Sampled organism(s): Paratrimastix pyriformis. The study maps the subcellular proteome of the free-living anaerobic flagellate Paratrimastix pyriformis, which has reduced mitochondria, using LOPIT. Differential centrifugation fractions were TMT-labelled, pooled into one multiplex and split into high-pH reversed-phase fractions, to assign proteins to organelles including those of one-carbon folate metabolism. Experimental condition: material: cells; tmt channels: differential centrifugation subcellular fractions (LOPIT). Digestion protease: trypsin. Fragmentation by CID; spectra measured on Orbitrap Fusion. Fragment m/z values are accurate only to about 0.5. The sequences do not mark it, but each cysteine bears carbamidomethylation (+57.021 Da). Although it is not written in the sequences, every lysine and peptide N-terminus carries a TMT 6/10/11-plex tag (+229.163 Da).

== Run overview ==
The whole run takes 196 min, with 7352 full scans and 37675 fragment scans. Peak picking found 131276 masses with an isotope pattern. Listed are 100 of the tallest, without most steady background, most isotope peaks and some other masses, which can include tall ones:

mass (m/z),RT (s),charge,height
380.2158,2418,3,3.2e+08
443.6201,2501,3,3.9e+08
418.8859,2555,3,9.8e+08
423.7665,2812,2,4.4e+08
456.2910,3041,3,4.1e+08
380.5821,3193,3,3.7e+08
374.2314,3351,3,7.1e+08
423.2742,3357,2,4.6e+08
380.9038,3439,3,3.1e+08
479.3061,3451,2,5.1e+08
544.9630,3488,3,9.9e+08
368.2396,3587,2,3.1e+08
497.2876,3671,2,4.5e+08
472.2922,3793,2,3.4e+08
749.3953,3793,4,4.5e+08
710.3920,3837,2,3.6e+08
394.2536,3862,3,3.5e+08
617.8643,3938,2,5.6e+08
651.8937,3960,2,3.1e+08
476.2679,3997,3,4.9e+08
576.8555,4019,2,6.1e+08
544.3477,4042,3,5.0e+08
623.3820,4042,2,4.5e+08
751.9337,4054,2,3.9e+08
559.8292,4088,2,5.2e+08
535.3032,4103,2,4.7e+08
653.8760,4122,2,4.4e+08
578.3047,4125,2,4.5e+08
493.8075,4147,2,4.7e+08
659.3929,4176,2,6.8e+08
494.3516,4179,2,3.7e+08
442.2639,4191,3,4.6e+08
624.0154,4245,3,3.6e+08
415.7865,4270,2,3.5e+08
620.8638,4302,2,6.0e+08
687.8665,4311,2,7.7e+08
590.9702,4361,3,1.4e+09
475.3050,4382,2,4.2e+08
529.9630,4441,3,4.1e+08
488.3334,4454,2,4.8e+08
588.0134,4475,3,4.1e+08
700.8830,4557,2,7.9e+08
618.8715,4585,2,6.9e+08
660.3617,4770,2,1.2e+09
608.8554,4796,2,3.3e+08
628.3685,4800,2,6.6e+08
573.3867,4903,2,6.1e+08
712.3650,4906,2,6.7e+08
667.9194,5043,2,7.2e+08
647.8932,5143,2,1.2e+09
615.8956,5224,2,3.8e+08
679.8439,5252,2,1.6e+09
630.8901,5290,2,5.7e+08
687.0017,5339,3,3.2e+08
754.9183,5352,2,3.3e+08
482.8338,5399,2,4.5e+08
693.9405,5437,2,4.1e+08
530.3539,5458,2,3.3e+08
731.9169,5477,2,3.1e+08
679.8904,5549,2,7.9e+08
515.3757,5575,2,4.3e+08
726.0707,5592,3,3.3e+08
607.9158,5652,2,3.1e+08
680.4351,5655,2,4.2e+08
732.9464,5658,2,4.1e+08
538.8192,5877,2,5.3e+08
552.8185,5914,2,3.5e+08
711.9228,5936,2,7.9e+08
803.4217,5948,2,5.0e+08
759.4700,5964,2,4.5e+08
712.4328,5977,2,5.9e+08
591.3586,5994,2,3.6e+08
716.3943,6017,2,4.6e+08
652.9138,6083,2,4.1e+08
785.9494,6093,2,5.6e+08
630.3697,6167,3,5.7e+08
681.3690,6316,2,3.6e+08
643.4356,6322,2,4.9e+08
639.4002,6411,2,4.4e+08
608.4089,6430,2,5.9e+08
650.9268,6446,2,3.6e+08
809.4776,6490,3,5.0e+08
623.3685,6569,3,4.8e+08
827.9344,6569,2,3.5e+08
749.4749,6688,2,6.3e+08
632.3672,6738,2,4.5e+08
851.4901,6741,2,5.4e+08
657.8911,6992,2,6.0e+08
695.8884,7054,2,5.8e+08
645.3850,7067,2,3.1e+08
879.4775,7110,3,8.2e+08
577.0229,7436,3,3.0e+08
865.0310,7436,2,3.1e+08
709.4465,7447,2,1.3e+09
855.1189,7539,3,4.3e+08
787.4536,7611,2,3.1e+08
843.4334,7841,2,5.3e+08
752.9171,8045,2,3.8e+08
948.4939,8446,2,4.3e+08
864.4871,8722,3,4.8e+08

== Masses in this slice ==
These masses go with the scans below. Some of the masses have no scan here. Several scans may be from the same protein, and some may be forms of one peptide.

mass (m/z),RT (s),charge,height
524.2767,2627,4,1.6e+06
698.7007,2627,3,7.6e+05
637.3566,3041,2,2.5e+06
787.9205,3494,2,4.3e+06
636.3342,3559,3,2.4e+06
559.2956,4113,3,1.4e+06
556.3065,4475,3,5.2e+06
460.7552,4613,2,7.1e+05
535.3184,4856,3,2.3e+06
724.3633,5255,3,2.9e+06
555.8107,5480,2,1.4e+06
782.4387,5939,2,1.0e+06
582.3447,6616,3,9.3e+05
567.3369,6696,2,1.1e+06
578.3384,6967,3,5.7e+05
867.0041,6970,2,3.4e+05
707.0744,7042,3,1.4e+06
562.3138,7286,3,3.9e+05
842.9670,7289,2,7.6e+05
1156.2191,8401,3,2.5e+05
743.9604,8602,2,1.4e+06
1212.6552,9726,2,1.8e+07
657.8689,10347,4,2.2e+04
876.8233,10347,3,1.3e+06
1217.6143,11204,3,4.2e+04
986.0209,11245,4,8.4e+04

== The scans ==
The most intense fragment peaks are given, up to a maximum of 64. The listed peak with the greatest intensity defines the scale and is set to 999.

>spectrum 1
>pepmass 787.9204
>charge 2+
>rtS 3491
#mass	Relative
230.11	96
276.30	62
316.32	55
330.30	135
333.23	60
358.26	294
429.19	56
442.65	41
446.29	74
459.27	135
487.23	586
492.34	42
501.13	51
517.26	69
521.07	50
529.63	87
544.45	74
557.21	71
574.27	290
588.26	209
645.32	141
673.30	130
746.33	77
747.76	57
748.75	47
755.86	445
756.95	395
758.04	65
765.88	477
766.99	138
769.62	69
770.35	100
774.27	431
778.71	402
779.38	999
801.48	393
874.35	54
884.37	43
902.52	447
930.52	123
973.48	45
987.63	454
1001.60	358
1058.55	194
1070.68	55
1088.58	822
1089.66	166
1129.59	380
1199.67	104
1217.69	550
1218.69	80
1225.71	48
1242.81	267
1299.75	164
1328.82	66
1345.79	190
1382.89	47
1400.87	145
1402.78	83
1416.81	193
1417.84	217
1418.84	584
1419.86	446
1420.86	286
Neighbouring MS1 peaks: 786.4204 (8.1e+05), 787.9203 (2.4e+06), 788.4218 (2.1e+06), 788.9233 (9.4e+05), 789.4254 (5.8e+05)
Interpretation: QETGEQVGALGTR 99%
Peak identities: 1088.58 is y11 | 487.23 is b2 | 1217.69 is y12 | 987.63 is y10 | 902.52 is b6 | 774.27 is b5 | 778.71 is precursor-H2O^2 | 801.48 is y8 | 1129.59 is b9 | 1001.60 is b7 | 358.26 is b1 | 574.27 is y6 | 1242.81 is b10 | 588.26 is b3 | 1058.55 is b8 | 1089.66 is y11 iso1 | 1299.75 is b11 | 1400.87 is b12 | 645.32 is b4 | 330.30 is a1 | 459.27 is a2 | 673.30 is y7 | 930.52 is y9 | 1199.67 is y12-H2O | 1218.69 is y12 iso1 | 746.33 is a5 | 446.29 is y4 | 557.21 is y6-NH3 | 517.26 is y5 | 276.30 is y2 | 333.23 is y3 | 429.19 is y4-NH3 | 316.32 is y3-NH3 | 1070.68 is y11-H2O | 1225.71 is b10-NH3 | 1382.89 is b12-H2O | 973.48 is a7 | 884.37 is b6-H2O

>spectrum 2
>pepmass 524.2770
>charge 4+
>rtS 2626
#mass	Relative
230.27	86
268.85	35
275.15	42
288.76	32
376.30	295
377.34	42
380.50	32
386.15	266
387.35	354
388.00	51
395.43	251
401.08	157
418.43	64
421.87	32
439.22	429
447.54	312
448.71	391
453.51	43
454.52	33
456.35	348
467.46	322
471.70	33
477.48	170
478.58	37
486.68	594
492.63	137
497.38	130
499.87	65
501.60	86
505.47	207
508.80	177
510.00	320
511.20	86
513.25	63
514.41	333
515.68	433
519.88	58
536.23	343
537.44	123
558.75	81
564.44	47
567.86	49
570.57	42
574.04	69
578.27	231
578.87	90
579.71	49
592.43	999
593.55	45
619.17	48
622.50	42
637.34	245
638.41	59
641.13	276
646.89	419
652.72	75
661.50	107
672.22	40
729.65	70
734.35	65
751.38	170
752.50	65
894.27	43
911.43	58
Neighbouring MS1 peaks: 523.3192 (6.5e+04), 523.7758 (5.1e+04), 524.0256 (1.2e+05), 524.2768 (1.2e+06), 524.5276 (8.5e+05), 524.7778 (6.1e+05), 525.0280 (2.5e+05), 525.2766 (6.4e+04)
Interpretation: KADCIHCNTCK 99%
Peak identities: 592.43 is b6^2 | 486.68 is b8^3 | 448.71 is b7^3 | 387.35 is b3^2 | 456.35 is y5^2 | 536.23 is y2 | 467.46 is b4^2 | 376.30 is y1 | 395.43 is b6^3 | 637.34 is y3 | 751.38 is y4 | 661.50 is y8^2 | 752.50 is y4 iso1 | 734.35 is y4-NH3 | 638.41 is y3 iso1 | 911.43 is y5 | 377.34 is y1 iso1

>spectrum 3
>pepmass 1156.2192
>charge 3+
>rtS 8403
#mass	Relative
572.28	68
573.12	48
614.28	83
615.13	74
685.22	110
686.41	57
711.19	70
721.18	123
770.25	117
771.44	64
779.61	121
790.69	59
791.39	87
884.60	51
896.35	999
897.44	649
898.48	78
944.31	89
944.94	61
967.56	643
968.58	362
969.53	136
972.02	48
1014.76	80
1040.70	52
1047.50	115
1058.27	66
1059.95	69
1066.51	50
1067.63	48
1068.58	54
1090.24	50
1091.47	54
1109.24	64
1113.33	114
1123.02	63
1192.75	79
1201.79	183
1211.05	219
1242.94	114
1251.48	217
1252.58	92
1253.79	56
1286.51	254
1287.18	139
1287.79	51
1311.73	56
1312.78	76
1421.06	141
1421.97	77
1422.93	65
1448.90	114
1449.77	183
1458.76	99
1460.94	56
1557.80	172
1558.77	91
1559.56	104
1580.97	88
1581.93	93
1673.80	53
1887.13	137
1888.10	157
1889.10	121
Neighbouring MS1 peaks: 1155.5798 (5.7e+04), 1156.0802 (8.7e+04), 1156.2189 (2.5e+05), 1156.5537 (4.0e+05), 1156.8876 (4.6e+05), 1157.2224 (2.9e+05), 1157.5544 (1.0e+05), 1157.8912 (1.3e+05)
Interpretation: not identified

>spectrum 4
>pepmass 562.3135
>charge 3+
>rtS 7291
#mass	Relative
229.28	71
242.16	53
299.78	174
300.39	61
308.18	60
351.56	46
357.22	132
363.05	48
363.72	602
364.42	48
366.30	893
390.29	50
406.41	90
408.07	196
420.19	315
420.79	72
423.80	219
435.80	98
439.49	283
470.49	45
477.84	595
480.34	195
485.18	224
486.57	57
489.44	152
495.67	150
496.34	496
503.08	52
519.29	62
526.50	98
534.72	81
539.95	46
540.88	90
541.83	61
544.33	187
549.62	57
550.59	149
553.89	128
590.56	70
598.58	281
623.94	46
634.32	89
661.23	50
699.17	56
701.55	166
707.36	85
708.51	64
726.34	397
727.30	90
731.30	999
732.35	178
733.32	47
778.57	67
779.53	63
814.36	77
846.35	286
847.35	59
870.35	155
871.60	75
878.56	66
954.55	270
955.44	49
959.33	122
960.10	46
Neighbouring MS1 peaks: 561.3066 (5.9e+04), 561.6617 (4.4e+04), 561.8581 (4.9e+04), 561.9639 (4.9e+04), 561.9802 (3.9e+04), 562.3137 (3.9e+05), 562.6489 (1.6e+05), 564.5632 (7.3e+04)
Interpretation: LAALQLDPDICAR 99%
Peak identities: 731.30 is y6 | 366.30 is y6^2 | 363.72 is b5^2 | 477.84 is b7^2 | 726.34 is b5 | 420.19 is b6^2 | 846.35 is y7 | 954.55 is b7 | 485.18 is b3 | 423.80 is y7^2 | 480.34 is y8^2 | 544.33 is y9^2 | 732.35 is y6 iso1 | 959.33 is y8 | 526.50 is b8^2 | 727.30 is b5 iso1 | 634.32 is y5 | 519.29 is y4 | 847.35 is y7 iso1 | 955.44 is b7 iso1

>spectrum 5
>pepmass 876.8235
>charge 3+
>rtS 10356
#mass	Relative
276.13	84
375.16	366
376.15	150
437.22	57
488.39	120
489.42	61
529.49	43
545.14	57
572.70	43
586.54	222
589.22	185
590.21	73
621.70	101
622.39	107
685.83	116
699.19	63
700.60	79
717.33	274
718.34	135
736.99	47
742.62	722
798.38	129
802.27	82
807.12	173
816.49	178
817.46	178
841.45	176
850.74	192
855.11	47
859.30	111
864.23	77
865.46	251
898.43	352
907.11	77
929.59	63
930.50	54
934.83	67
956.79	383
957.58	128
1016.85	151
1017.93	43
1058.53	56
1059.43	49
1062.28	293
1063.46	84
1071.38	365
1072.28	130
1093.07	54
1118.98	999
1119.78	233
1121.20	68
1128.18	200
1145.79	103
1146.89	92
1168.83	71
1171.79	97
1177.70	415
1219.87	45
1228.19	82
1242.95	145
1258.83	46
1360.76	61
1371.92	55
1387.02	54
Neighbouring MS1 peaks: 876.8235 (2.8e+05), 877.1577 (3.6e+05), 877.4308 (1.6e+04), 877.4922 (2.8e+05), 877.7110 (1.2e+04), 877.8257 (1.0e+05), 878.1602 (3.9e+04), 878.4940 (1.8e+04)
Interpretation: TGGQTQAGQLAQLESLVQTLVTR 99%
Peak identities: 1118.98 is b20-H2O^2 | 742.62 is b13^2 | 956.79 is b17^2 | 375.16 is y3 | 1071.38 is b19^2 | 898.43 is b16-H2O^2 | 1062.28 is b19-H2O^2 | 717.33 is y6 | 586.54 is b10^2 | 850.74 is b15^2 | 589.22 is y5 | 816.49 is y7 | 807.12 is b14^2 | 718.34 is y6 iso1 | 488.39 is y4 | 685.83 is b12^2 | 1145.79 is y10 | 621.70 is b11^2 | 1171.79 is b10 | 1146.89 is y10 iso1 | 276.13 is y2 | 802.27 is b6 | 907.11 is b16^2 | 590.21 is y5 iso1 | 1121.20 is y21^2 | 929.59 is y8 | 1058.53 is b9 | 1258.83 is y11

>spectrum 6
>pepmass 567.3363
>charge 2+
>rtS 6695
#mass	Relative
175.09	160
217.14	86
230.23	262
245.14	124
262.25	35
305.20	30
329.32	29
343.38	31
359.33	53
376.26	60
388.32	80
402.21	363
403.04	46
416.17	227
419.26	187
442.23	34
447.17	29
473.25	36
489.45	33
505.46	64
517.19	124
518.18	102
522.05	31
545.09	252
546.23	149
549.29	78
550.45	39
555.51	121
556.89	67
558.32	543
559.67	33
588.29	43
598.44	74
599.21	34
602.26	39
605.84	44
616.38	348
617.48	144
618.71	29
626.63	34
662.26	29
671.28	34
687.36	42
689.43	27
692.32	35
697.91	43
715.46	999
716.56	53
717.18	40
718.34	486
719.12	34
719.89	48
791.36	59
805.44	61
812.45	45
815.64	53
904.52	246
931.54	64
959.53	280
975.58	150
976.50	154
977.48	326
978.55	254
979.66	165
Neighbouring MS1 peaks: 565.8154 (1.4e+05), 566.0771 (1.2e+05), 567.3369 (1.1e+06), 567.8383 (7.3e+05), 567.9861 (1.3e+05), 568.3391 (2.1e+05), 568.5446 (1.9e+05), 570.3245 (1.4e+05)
Interpretation: WTVVPFR 99%
Peak identities: 715.46 is b4 | 558.32 is precursor-H2O^2 | 718.34 is y6 | 402.21 is y3-NH3 | 616.38 is b3 | 959.53 is b6 | 416.17 is b1 | 419.26 is y3 | 175.09 is y1 | 517.19 is b2 | 388.32 is a1 | 598.44 is b3-H2O | 931.54 is a6 | 716.56 is b4 iso1 | 403.04 is y3-NH3 iso1 | 812.45 is b5 | 588.29 is a3 | 305.20 is y2-NH3

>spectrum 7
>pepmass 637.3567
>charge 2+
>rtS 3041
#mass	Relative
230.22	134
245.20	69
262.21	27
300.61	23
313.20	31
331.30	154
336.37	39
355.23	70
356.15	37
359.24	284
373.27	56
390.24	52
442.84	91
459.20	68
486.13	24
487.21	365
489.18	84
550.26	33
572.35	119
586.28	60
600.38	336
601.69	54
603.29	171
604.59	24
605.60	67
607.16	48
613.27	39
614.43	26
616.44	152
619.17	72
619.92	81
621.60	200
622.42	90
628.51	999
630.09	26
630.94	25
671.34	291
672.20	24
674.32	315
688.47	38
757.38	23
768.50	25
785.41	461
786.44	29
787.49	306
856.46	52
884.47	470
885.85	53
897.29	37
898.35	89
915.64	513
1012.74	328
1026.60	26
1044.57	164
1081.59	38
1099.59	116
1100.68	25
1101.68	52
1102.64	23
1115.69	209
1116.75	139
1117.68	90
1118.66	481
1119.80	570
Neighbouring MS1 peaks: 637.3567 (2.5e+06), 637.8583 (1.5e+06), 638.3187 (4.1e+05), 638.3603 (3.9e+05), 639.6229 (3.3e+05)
Interpretation: EQLANVQSR 99%
Peak identities: 628.51 is precursor-H2O^2 | 915.64 is y8 | 884.47 is b6 | 785.41 is b5 | 487.21 is b2 | 600.38 is b3 | 1012.74 is b7 | 674.32 is y6 | 787.49 is y7 | 671.34 is b4 | 359.24 is b1 | 603.29 is y5 | 331.30 is a1 | 572.35 is a3 | 1099.59 is b8 | 489.18 is y4 | 459.20 is a2 | 586.28 is y5-NH3 | 856.46 is a6 | 390.24 is y3 | 1081.59 is b8-H2O | 786.44 is b5 iso1 | 262.21 is y2 | 1100.68 is b8 iso1 | 768.50 is b5-NH3 | 672.20 is b4 iso1 | 757.38 is a5

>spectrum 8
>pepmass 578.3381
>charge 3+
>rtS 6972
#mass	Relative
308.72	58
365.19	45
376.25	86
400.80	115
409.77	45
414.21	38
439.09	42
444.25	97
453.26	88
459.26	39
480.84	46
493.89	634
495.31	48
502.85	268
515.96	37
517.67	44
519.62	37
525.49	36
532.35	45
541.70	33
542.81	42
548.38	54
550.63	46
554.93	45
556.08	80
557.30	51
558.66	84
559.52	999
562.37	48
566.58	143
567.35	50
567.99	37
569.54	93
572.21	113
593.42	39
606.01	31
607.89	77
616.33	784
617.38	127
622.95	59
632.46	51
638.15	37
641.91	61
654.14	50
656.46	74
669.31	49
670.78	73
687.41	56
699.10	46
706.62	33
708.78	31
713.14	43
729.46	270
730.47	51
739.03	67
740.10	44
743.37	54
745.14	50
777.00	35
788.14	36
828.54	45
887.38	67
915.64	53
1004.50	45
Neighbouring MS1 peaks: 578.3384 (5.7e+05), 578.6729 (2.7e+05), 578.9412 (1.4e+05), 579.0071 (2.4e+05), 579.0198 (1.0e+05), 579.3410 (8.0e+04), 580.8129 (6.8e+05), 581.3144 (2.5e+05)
Interpretation: STVTSLSVLPSLGSR 98%
Peak identities: 559.52 is b9^2 | 616.33 is y6 | 493.89 is b8-H2O^2 | 729.46 is y7 | 502.85 is b8^2 | 617.38 is y6 iso1 | 444.25 is b7-H2O^2 | 453.26 is b7^2 | 558.66 is y11^2 | 687.41 is b5-H2O | 915.64 is y9 | 730.47 is y7 iso1 | 1004.50 is b8 | 828.54 is y8

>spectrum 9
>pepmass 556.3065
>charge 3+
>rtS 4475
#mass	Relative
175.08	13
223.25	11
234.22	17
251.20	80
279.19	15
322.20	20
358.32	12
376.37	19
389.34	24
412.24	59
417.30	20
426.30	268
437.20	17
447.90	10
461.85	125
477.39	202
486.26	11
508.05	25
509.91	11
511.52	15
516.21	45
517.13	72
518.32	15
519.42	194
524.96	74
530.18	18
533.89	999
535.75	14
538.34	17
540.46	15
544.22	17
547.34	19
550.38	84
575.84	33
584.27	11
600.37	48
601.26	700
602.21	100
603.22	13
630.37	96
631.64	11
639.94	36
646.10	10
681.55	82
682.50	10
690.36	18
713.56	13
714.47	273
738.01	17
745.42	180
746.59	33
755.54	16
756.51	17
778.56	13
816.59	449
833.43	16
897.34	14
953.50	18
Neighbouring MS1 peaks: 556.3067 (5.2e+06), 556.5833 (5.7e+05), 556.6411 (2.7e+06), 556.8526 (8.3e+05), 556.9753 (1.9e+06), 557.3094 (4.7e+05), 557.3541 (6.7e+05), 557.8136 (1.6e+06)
Interpretation: QGADLHADLQTLR 99%
Peak identities: 533.89 is y9^2 | 601.26 is b4 | 816.59 is y7 | 714.47 is b5 | 426.30 is b6^2 | 477.39 is y8^2 | 519.42 is b8^2 | 745.42 is y6 | 461.85 is b7^2 | 602.21 is b4 iso1 | 630.37 is y5 | 550.38 is precursor-H2O^3 | 681.55 is b11-H2O^2 | 524.96 is y9-H2O^2 | 517.13 is y4 | 639.94 is b10^2 | 575.84 is b9^2 | 746.59 is y6 iso1 | 389.34 is y3 | 518.32 is y4 iso1

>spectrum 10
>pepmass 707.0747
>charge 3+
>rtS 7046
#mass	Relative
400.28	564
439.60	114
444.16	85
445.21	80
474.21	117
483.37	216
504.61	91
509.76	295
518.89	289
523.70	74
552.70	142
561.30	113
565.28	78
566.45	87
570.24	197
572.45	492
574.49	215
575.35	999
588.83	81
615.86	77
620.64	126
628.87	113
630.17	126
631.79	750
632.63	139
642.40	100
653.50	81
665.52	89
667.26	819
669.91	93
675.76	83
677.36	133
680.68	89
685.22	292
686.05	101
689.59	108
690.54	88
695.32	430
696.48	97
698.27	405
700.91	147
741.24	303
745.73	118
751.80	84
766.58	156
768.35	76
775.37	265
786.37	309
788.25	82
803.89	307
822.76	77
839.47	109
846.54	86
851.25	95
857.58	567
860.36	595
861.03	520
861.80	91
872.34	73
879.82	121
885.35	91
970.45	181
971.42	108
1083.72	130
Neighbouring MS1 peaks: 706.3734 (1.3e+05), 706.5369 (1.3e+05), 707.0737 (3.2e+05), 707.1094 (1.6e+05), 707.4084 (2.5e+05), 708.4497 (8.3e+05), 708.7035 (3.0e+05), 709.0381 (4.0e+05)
Interpretation: ELGLVHSALLATDGLPAGR 99%
Peak identities: 575.35 is b9^2 | 667.26 is b11^2 | 631.79 is b10^2 | 860.36 is b15^2 or b6-H2O | 857.58 is y9 | 400.28 is y4 | 786.37 is y8 | 803.89 is b14^2 | 741.24 is b5 | 685.22 is y7 | 518.89 is b8^2 | 775.37 is b13^2 | 483.37 is b7^2 | 570.24 is y6 | 970.45 is y10 | 1083.72 is y11 | 971.42 is y10 iso1 | 686.05 is y7 iso1 | 642.40 is b4 | 566.45 is b9-H2O^2 | 444.16 is a2 | 768.35 is y8-H2O

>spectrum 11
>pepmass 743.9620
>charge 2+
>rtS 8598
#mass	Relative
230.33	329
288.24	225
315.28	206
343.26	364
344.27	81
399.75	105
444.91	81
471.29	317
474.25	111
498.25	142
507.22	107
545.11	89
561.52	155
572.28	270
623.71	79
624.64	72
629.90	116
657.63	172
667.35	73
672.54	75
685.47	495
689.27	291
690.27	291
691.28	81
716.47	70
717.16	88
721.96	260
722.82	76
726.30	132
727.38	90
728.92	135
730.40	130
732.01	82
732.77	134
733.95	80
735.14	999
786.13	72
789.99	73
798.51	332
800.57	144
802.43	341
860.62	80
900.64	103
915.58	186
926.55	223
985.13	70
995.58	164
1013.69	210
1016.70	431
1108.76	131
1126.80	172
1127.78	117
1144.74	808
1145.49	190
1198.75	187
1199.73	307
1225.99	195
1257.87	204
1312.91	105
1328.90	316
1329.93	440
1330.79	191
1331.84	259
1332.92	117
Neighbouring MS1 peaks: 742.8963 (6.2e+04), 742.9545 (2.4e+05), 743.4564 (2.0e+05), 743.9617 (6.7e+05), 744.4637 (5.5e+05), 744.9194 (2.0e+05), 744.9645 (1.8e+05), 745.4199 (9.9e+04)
Interpretation: IQTLIQSIVSR 99%
Peak identities: 735.14 is precursor-H2O^2 | 1144.74 is y10 | 685.47 is b4 | 1016.70 is y9 | 343.26 is b1 | 802.43 is y7 | 798.51 is b5 | 471.29 is b2 | 689.27 is y6 | 572.28 is b3 | 926.55 is b6 | 1013.69 is b7 | 315.28 is a1 | 915.58 is y8 | 1126.80 is b8 | 995.58 is b7-H2O | 561.52 is y5 | 1108.76 is b8-H2O | 1127.78 is b8 iso1 | 474.25 is y4 | 1312.91 is b10 | 672.54 is y6-NH3 | 667.35 is b4-H2O

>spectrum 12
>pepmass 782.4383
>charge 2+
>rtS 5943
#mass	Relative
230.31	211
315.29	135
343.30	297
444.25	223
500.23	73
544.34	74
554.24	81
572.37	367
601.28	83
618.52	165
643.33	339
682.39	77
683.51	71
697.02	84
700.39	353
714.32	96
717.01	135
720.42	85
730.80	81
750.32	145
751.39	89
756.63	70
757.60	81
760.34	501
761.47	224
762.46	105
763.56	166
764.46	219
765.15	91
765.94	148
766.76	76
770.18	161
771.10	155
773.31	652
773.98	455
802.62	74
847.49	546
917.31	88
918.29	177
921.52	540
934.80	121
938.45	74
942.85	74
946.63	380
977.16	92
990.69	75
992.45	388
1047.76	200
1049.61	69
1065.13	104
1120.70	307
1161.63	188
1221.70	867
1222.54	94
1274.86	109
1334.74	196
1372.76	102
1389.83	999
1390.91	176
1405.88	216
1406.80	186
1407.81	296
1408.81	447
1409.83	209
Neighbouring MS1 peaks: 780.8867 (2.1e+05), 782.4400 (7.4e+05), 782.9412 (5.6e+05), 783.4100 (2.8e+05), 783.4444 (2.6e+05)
Interpretation: LTQAGFVTNIDR 99%
Peak identities: 1389.83 is b11 | 1221.70 is y11 | 773.31 is precursor-H2O^2 | 847.49 is b6 | 921.52 is y8 | 992.45 is y9 | 946.63 is b7 | 572.37 is b3 | 700.39 is b5 | 643.33 is b4 | 1120.70 is y10 | 343.30 is b1 | 444.25 is b2 | 1047.76 is b8 | 1161.63 is b9 | 1390.91 is b11 iso1 | 315.29 is a1 | 1274.86 is b10 | 1372.76 is b11-NH3 | 1222.54 is y11 iso1 | 601.28 is y5-NH3 | 682.39 is b5-H2O | 544.34 is a3 | 500.23 is y4-NH3

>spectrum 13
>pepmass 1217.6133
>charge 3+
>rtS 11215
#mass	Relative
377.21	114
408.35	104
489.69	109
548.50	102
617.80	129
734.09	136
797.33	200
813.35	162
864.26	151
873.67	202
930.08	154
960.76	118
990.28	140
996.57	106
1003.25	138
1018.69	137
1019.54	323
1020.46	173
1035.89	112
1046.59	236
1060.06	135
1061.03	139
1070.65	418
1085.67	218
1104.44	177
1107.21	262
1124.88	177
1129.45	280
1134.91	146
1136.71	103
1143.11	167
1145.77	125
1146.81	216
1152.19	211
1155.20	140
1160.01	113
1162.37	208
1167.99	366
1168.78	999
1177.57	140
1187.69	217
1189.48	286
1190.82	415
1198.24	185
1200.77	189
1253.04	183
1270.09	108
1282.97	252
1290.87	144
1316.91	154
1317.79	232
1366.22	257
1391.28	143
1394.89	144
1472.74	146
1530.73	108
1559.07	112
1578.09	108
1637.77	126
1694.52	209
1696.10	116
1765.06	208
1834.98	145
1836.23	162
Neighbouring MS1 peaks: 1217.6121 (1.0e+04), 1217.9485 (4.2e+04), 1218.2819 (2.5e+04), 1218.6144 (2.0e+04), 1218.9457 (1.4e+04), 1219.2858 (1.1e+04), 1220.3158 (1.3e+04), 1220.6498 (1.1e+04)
Interpretation: EGSCAGAALTDWTTLAGSAEGVVFPAGEILLDSR 90%
Peak identities: 1070.65 is y10 | 1167.99 is b22^2 | 1366.22 is b26-H2O^2 | 1046.59 is b9 | 1253.04 is y24^2 | 1316.91 is y12 | 1472.74 is y14 | 1834.98 is b16 | 990.28 is b18^2 | 1637.77 is b31^2 or y33-H2O^2 | 377.21 is y3

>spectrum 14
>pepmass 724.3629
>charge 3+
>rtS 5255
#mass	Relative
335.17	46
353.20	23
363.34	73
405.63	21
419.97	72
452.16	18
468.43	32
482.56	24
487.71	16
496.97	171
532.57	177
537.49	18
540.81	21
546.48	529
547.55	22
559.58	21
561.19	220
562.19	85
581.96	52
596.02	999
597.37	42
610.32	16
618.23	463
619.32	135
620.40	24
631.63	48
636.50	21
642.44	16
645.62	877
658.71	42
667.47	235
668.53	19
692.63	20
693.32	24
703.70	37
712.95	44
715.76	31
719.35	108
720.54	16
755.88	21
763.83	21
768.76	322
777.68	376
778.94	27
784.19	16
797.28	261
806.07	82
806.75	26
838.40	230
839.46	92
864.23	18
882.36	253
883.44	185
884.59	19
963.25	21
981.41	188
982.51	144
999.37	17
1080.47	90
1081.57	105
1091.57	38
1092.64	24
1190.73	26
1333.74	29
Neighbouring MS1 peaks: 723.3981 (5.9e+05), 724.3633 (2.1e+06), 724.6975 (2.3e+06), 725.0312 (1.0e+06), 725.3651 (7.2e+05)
Interpretation: AGHDDLPGVVVYTGPECR 99%
Peak identities: 596.02 is b10^2 | 645.62 is b11^2 | 546.48 is b9^2 | 618.23 is y5 | 777.68 is b13^2 | 882.36 is y7 | 667.47 is y12^2 | 838.40 is b6 | 561.19 is y4 | 981.41 is y8 | 496.97 is b8^2 | 982.51 is y8 iso1 | 619.32 is y5 iso1 | 719.35 is y6 | 839.46 is b6 iso1 | 1080.47 is y9 | 562.19 is y4 iso1 | 806.07 is b14^2 | 363.34 is b5^2 | 335.17 is y2 | 1091.57 is b9 | 468.43 is b7^2 | 1333.74 is y12 | 1190.73 is b10 | 1092.64 is b9 iso1 | 636.50 is b11-H2O^2 | 540.81 is y9^2 | 610.32 is b4 | 720.54 is y6 iso1

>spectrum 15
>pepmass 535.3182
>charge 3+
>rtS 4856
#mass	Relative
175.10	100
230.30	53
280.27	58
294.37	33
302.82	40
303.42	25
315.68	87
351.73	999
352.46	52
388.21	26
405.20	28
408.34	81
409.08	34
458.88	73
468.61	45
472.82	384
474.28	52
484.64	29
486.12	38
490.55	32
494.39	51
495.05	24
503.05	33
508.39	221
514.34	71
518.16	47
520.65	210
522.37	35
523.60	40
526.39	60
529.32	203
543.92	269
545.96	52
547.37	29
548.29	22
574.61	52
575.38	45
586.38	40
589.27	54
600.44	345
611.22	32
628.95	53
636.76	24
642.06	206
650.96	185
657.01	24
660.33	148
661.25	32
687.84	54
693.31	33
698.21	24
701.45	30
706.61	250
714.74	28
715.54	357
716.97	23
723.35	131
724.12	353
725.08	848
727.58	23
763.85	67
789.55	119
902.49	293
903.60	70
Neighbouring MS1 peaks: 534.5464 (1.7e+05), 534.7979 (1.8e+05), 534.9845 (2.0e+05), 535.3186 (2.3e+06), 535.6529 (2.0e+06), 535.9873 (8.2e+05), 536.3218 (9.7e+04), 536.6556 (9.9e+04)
Interpretation: KDLEAALTER 99%
Peak identities: 351.73 is b2^2 | 472.82 is b4^2 | 715.54 is b9^2 | 600.44 is b7^2 | 902.49 is y8 | 543.92 is b6^2 | 706.61 is b9-H2O^2 | 508.39 is b5^2 | 642.06 is b8-H2O^2 | 529.32 is precursor-H2O^3 | 650.96 is b8^2 | 660.33 is y6 | 789.55 is y7 | 175.10 is y1 | 408.34 is b3^2 | 903.60 is y8 iso1 | 589.27 is y5 | 518.16 is y4 | 661.25 is y6 iso1 | 405.20 is y3

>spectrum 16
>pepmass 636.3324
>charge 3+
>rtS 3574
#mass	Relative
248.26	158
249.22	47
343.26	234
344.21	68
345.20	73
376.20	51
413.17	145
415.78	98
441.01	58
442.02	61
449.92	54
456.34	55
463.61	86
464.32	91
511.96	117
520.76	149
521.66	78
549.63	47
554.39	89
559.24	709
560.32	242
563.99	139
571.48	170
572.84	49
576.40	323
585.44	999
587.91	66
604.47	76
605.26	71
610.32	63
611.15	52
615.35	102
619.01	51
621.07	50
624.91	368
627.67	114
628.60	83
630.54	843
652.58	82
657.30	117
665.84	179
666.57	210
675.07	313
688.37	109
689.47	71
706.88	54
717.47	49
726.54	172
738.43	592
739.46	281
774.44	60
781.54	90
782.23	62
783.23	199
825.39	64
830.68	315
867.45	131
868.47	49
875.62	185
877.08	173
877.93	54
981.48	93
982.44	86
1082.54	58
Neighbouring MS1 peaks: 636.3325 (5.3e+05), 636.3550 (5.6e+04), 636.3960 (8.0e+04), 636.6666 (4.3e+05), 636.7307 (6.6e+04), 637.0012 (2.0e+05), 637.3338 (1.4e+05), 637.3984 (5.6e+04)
Interpretation: TLDEHTNEPNAIPAR 99%
Peak identities: 585.44 is b8^2 | 630.54 is precursor-H2O^3 | 559.24 is b3 | 738.43 is y7 | 624.91 is b9-H2O^2 | 576.40 is b8-H2O^2 | 675.07 is y12^2 | 739.46 is y7 iso1 | 560.32 is b3 iso1 | 343.26 is y3 | 783.23 is b12^2 | 665.84 is y12-H2O^2 | 726.54 is b11^2 | 520.76 is b7^2 | 413.17 is b5^2 | 867.45 is y8 | 511.96 is b7-H2O^2 | 688.37 is b4 | 981.48 is y9 | 463.61 is b6^2 | 825.39 is b5 | 610.32 is y11^2 | 1082.54 is y10 | 456.34 is y4 | 868.47 is y8 iso1 | 717.47 is b11-H2O^2

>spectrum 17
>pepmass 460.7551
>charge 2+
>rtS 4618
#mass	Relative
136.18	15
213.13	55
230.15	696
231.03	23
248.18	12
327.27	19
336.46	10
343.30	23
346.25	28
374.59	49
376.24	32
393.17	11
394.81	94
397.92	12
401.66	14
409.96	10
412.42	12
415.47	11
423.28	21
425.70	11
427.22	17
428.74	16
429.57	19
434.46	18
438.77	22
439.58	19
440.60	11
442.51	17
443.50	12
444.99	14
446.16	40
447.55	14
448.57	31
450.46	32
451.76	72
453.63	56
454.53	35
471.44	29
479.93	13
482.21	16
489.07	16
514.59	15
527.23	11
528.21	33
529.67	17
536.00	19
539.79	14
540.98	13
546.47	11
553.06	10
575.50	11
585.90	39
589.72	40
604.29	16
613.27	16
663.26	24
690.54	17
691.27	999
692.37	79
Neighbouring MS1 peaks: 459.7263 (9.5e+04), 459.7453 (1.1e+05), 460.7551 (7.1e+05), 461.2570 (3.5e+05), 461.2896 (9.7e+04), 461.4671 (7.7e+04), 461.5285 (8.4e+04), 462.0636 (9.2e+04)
Interpretation: not identified

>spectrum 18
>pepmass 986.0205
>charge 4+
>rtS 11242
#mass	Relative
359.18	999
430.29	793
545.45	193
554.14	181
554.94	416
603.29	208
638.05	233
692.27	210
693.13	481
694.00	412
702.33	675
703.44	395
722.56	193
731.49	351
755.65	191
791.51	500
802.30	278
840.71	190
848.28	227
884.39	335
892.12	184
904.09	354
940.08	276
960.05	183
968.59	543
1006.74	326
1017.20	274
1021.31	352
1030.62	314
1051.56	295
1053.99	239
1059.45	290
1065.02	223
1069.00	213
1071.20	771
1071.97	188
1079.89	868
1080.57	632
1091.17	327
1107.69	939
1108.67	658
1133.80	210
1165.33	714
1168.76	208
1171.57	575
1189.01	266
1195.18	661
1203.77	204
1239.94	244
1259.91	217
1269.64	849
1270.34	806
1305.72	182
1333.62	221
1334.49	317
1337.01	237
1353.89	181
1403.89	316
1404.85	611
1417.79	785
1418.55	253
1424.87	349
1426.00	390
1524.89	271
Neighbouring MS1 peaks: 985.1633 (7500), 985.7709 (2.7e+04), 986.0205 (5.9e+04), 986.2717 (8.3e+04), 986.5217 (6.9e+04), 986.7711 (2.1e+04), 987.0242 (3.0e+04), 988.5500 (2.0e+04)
Interpretation: VEYAVGTGTPAGAPGWDSLVPLTVLADGLTADSVAPSR as its M+1 isotope 90%
Peak identities: 359.18 is y3 | 1107.69 is b9 | 1079.89 is b20^2 | 1269.64 is y25^2 | 430.29 is y4 | 1108.67 is b9 iso1 | 791.51 is b5 | 1021.31 is b19-H2O^2 | 731.49 is y7 | 1006.74 is b8 | 1403.89 is b13 | 802.30 is y8 | 848.28 is b6 | 1333.62 is y27^2 | 1259.91 is y13 | 692.27 is b4 | 603.29 is b3-H2O | 892.12 is y18^2

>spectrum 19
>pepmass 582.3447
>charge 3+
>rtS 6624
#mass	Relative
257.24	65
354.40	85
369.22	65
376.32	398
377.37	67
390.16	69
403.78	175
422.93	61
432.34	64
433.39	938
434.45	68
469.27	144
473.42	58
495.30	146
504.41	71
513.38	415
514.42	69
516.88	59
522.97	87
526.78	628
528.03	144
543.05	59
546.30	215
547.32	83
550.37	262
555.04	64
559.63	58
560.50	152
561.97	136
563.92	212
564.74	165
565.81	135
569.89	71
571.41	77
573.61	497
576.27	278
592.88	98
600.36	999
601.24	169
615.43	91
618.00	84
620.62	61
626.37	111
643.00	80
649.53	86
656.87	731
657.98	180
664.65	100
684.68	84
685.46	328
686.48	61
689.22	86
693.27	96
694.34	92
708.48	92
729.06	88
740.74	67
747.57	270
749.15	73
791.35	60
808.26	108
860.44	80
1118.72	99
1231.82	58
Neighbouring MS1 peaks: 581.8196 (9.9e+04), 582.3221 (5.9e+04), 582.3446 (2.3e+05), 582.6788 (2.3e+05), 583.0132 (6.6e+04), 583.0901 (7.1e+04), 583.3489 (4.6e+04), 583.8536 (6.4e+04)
Interpretation: QHVLVMDFIGK 99%
Peak identities: 600.36 is b8^2 | 433.39 is y2 | 656.87 is b9^2 | 526.78 is b7^2 | 376.32 is y1 | 685.46 is b10^2 | 576.27 is y8^2 or b3-H2O | 546.30 is y3 | 403.78 is b5^2 | 495.30 is b2 | 469.27 is b6^2 | 626.37 is y9^2 | 693.27 is y4 | 354.40 is b4^2 | 547.32 is y3 iso1 | 434.45 is y2 iso1 | 377.37 is y1 iso1

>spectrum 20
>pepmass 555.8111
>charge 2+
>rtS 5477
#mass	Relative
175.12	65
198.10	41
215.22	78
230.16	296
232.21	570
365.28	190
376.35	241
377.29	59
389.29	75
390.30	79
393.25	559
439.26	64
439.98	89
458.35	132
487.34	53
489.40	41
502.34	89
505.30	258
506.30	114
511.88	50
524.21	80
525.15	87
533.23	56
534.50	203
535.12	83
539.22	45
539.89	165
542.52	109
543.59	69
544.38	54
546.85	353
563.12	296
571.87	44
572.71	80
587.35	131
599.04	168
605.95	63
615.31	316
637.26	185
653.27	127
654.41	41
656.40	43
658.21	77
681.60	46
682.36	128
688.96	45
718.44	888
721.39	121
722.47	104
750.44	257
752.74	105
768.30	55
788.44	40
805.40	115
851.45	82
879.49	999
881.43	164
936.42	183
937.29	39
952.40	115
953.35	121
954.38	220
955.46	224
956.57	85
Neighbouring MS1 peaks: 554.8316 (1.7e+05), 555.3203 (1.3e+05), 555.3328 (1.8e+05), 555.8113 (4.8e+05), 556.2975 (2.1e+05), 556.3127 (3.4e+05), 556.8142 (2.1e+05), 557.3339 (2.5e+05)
Interpretation: YPFLEGR 60%
Peak identities: 879.49 is b5 | 718.44 is y6 | 232.21 is y2 | 393.25 is b1 | 546.85 is precursor-H2O^2 | 750.44 is b4 | 365.28 is a1 | 637.26 is b3 | 936.42 is b6 | 851.45 is a5 | 175.12 is y1 | 937.29 is b6 iso1

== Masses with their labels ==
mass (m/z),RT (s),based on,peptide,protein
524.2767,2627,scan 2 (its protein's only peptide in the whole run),KADCIHCNTCK,4Fe4S ferredoxin (A0ABQ8UHQ7) (rests on one peptide)
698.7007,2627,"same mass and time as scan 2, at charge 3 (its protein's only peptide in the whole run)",KADCIHCNTCK,4Fe4S ferredoxin (A0ABQ8UHQ7) (rests on one peptide)
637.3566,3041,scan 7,EQLANVQSR,E3 ubiquitin-protein ligase HECTD1 (A0ABQ8UI26)
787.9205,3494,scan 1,QETGEQVGALGTR,Uncharacterized protein (A0ABQ8U7T9)
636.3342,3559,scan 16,TLDEHTNEPNAIPAR,E3 ubiquitin-protein ligase HECTD1 (A0ABQ8UI26)
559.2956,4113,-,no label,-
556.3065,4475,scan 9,QGADLHADLQTLR,Uncharacterized protein (A0ABQ8U7T9)
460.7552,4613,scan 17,no label,-
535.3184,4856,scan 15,KDLEAALTER,Uncharacterized protein (A0ABQ8U7T9)
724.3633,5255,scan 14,AGHDDLPGVVVYTGPECR,E3 ubiquitin-protein ligase HECTD1 (A0ABQ8UI26)
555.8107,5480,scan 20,YPFLEGR (uncertain),"Armadillo-type protein (A0ABQ8URK1), if the peptide is right"
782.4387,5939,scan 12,LTQAGFVTNIDR,Phospholipase carboxylesterase (A0ABQ8ULL1)
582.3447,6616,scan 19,QHVLVMDFIGK,non-specific serine/threonine protein kinase (A0ABQ8U336)
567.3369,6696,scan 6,WTVVPFR,Armadillo-type protein (A0ABQ8URK1)
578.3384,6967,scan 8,STVTSLSVLPSLGSR,Phospholipase carboxylesterase (A0ABQ8ULL1)
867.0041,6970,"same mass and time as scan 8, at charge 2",STVTSLSVLPSLGSR,Phospholipase carboxylesterase (A0ABQ8ULL1)
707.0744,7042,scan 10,ELGLVHSALLATDGLPAGR,Versican core protein (A0ABQ8UJ07)
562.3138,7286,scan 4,LAALQLDPDICAR,Armadillo-type protein (A0ABQ8URK1)
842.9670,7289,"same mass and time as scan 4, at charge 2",LAALQLDPDICAR,Armadillo-type protein (A0ABQ8URK1)
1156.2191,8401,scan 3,no label,-
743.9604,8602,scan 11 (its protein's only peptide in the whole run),IQTLIQSIVSR,Cilia- and flagella-associated protein 206 (A0ABQ8UH55) (rests on one peptide)
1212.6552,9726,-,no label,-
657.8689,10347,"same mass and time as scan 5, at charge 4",TGGQTQAGQLAQLESLVQTLVTR,Uncharacterized protein (A0ABQ8U7T9)
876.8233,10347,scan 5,TGGQTQAGQLAQLESLVQTLVTR,Uncharacterized protein (A0ABQ8U7T9)
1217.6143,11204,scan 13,EGSCAGAALTDWTTLAGSAEGVVFPAGEILLDSR,Versican core protein (A0ABQ8UJ07)
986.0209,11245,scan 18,VEYAVGTGTPAGAPGWDSLVPLTVLADGLTADSVAPSR as its M+1 isotope,Versican core protein (A0ABQ8UJ07)

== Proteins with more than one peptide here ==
- Scans 1, 5, 9 and 15: 4 peptides of Uncharacterized protein (PAPYR_9687, A0ABQ8U7T9). These scans cover residues 216-225, 287-299, 369-381 and 422-444 of its 1267 residues.
- Scans 4 and 6: 2 peptides of Armadillo-type protein (PAPYR_1914, A0ABQ8URK1). These scans cover residues 565-577 and 1016-1022 of its 1205 residues. Scan 20 may belong here too.
- Scans 7, 14 and 16: 3 peptides of E3 ubiquitin-protein ligase HECTD1 (PAPYR_6347, A0ABQ8UI26). These scans cover residues 270-278, 339-356 and 509-523 of its 574 residues.
- Scans 8 and 12: 2 peptides of Phospholipase carboxylesterase (PAPYR_3797, A0ABQ8ULL1). These scans cover residues 106-117 and 291-305 of its 2630 residues.
- Scans 10, 13 and 18: 3 peptides of Versican core protein (PAPYR_7344, A0ABQ8UJ07). These scans cover residues 1133-1170, 1267-1285 and 1470-1503 of its 2744 residues.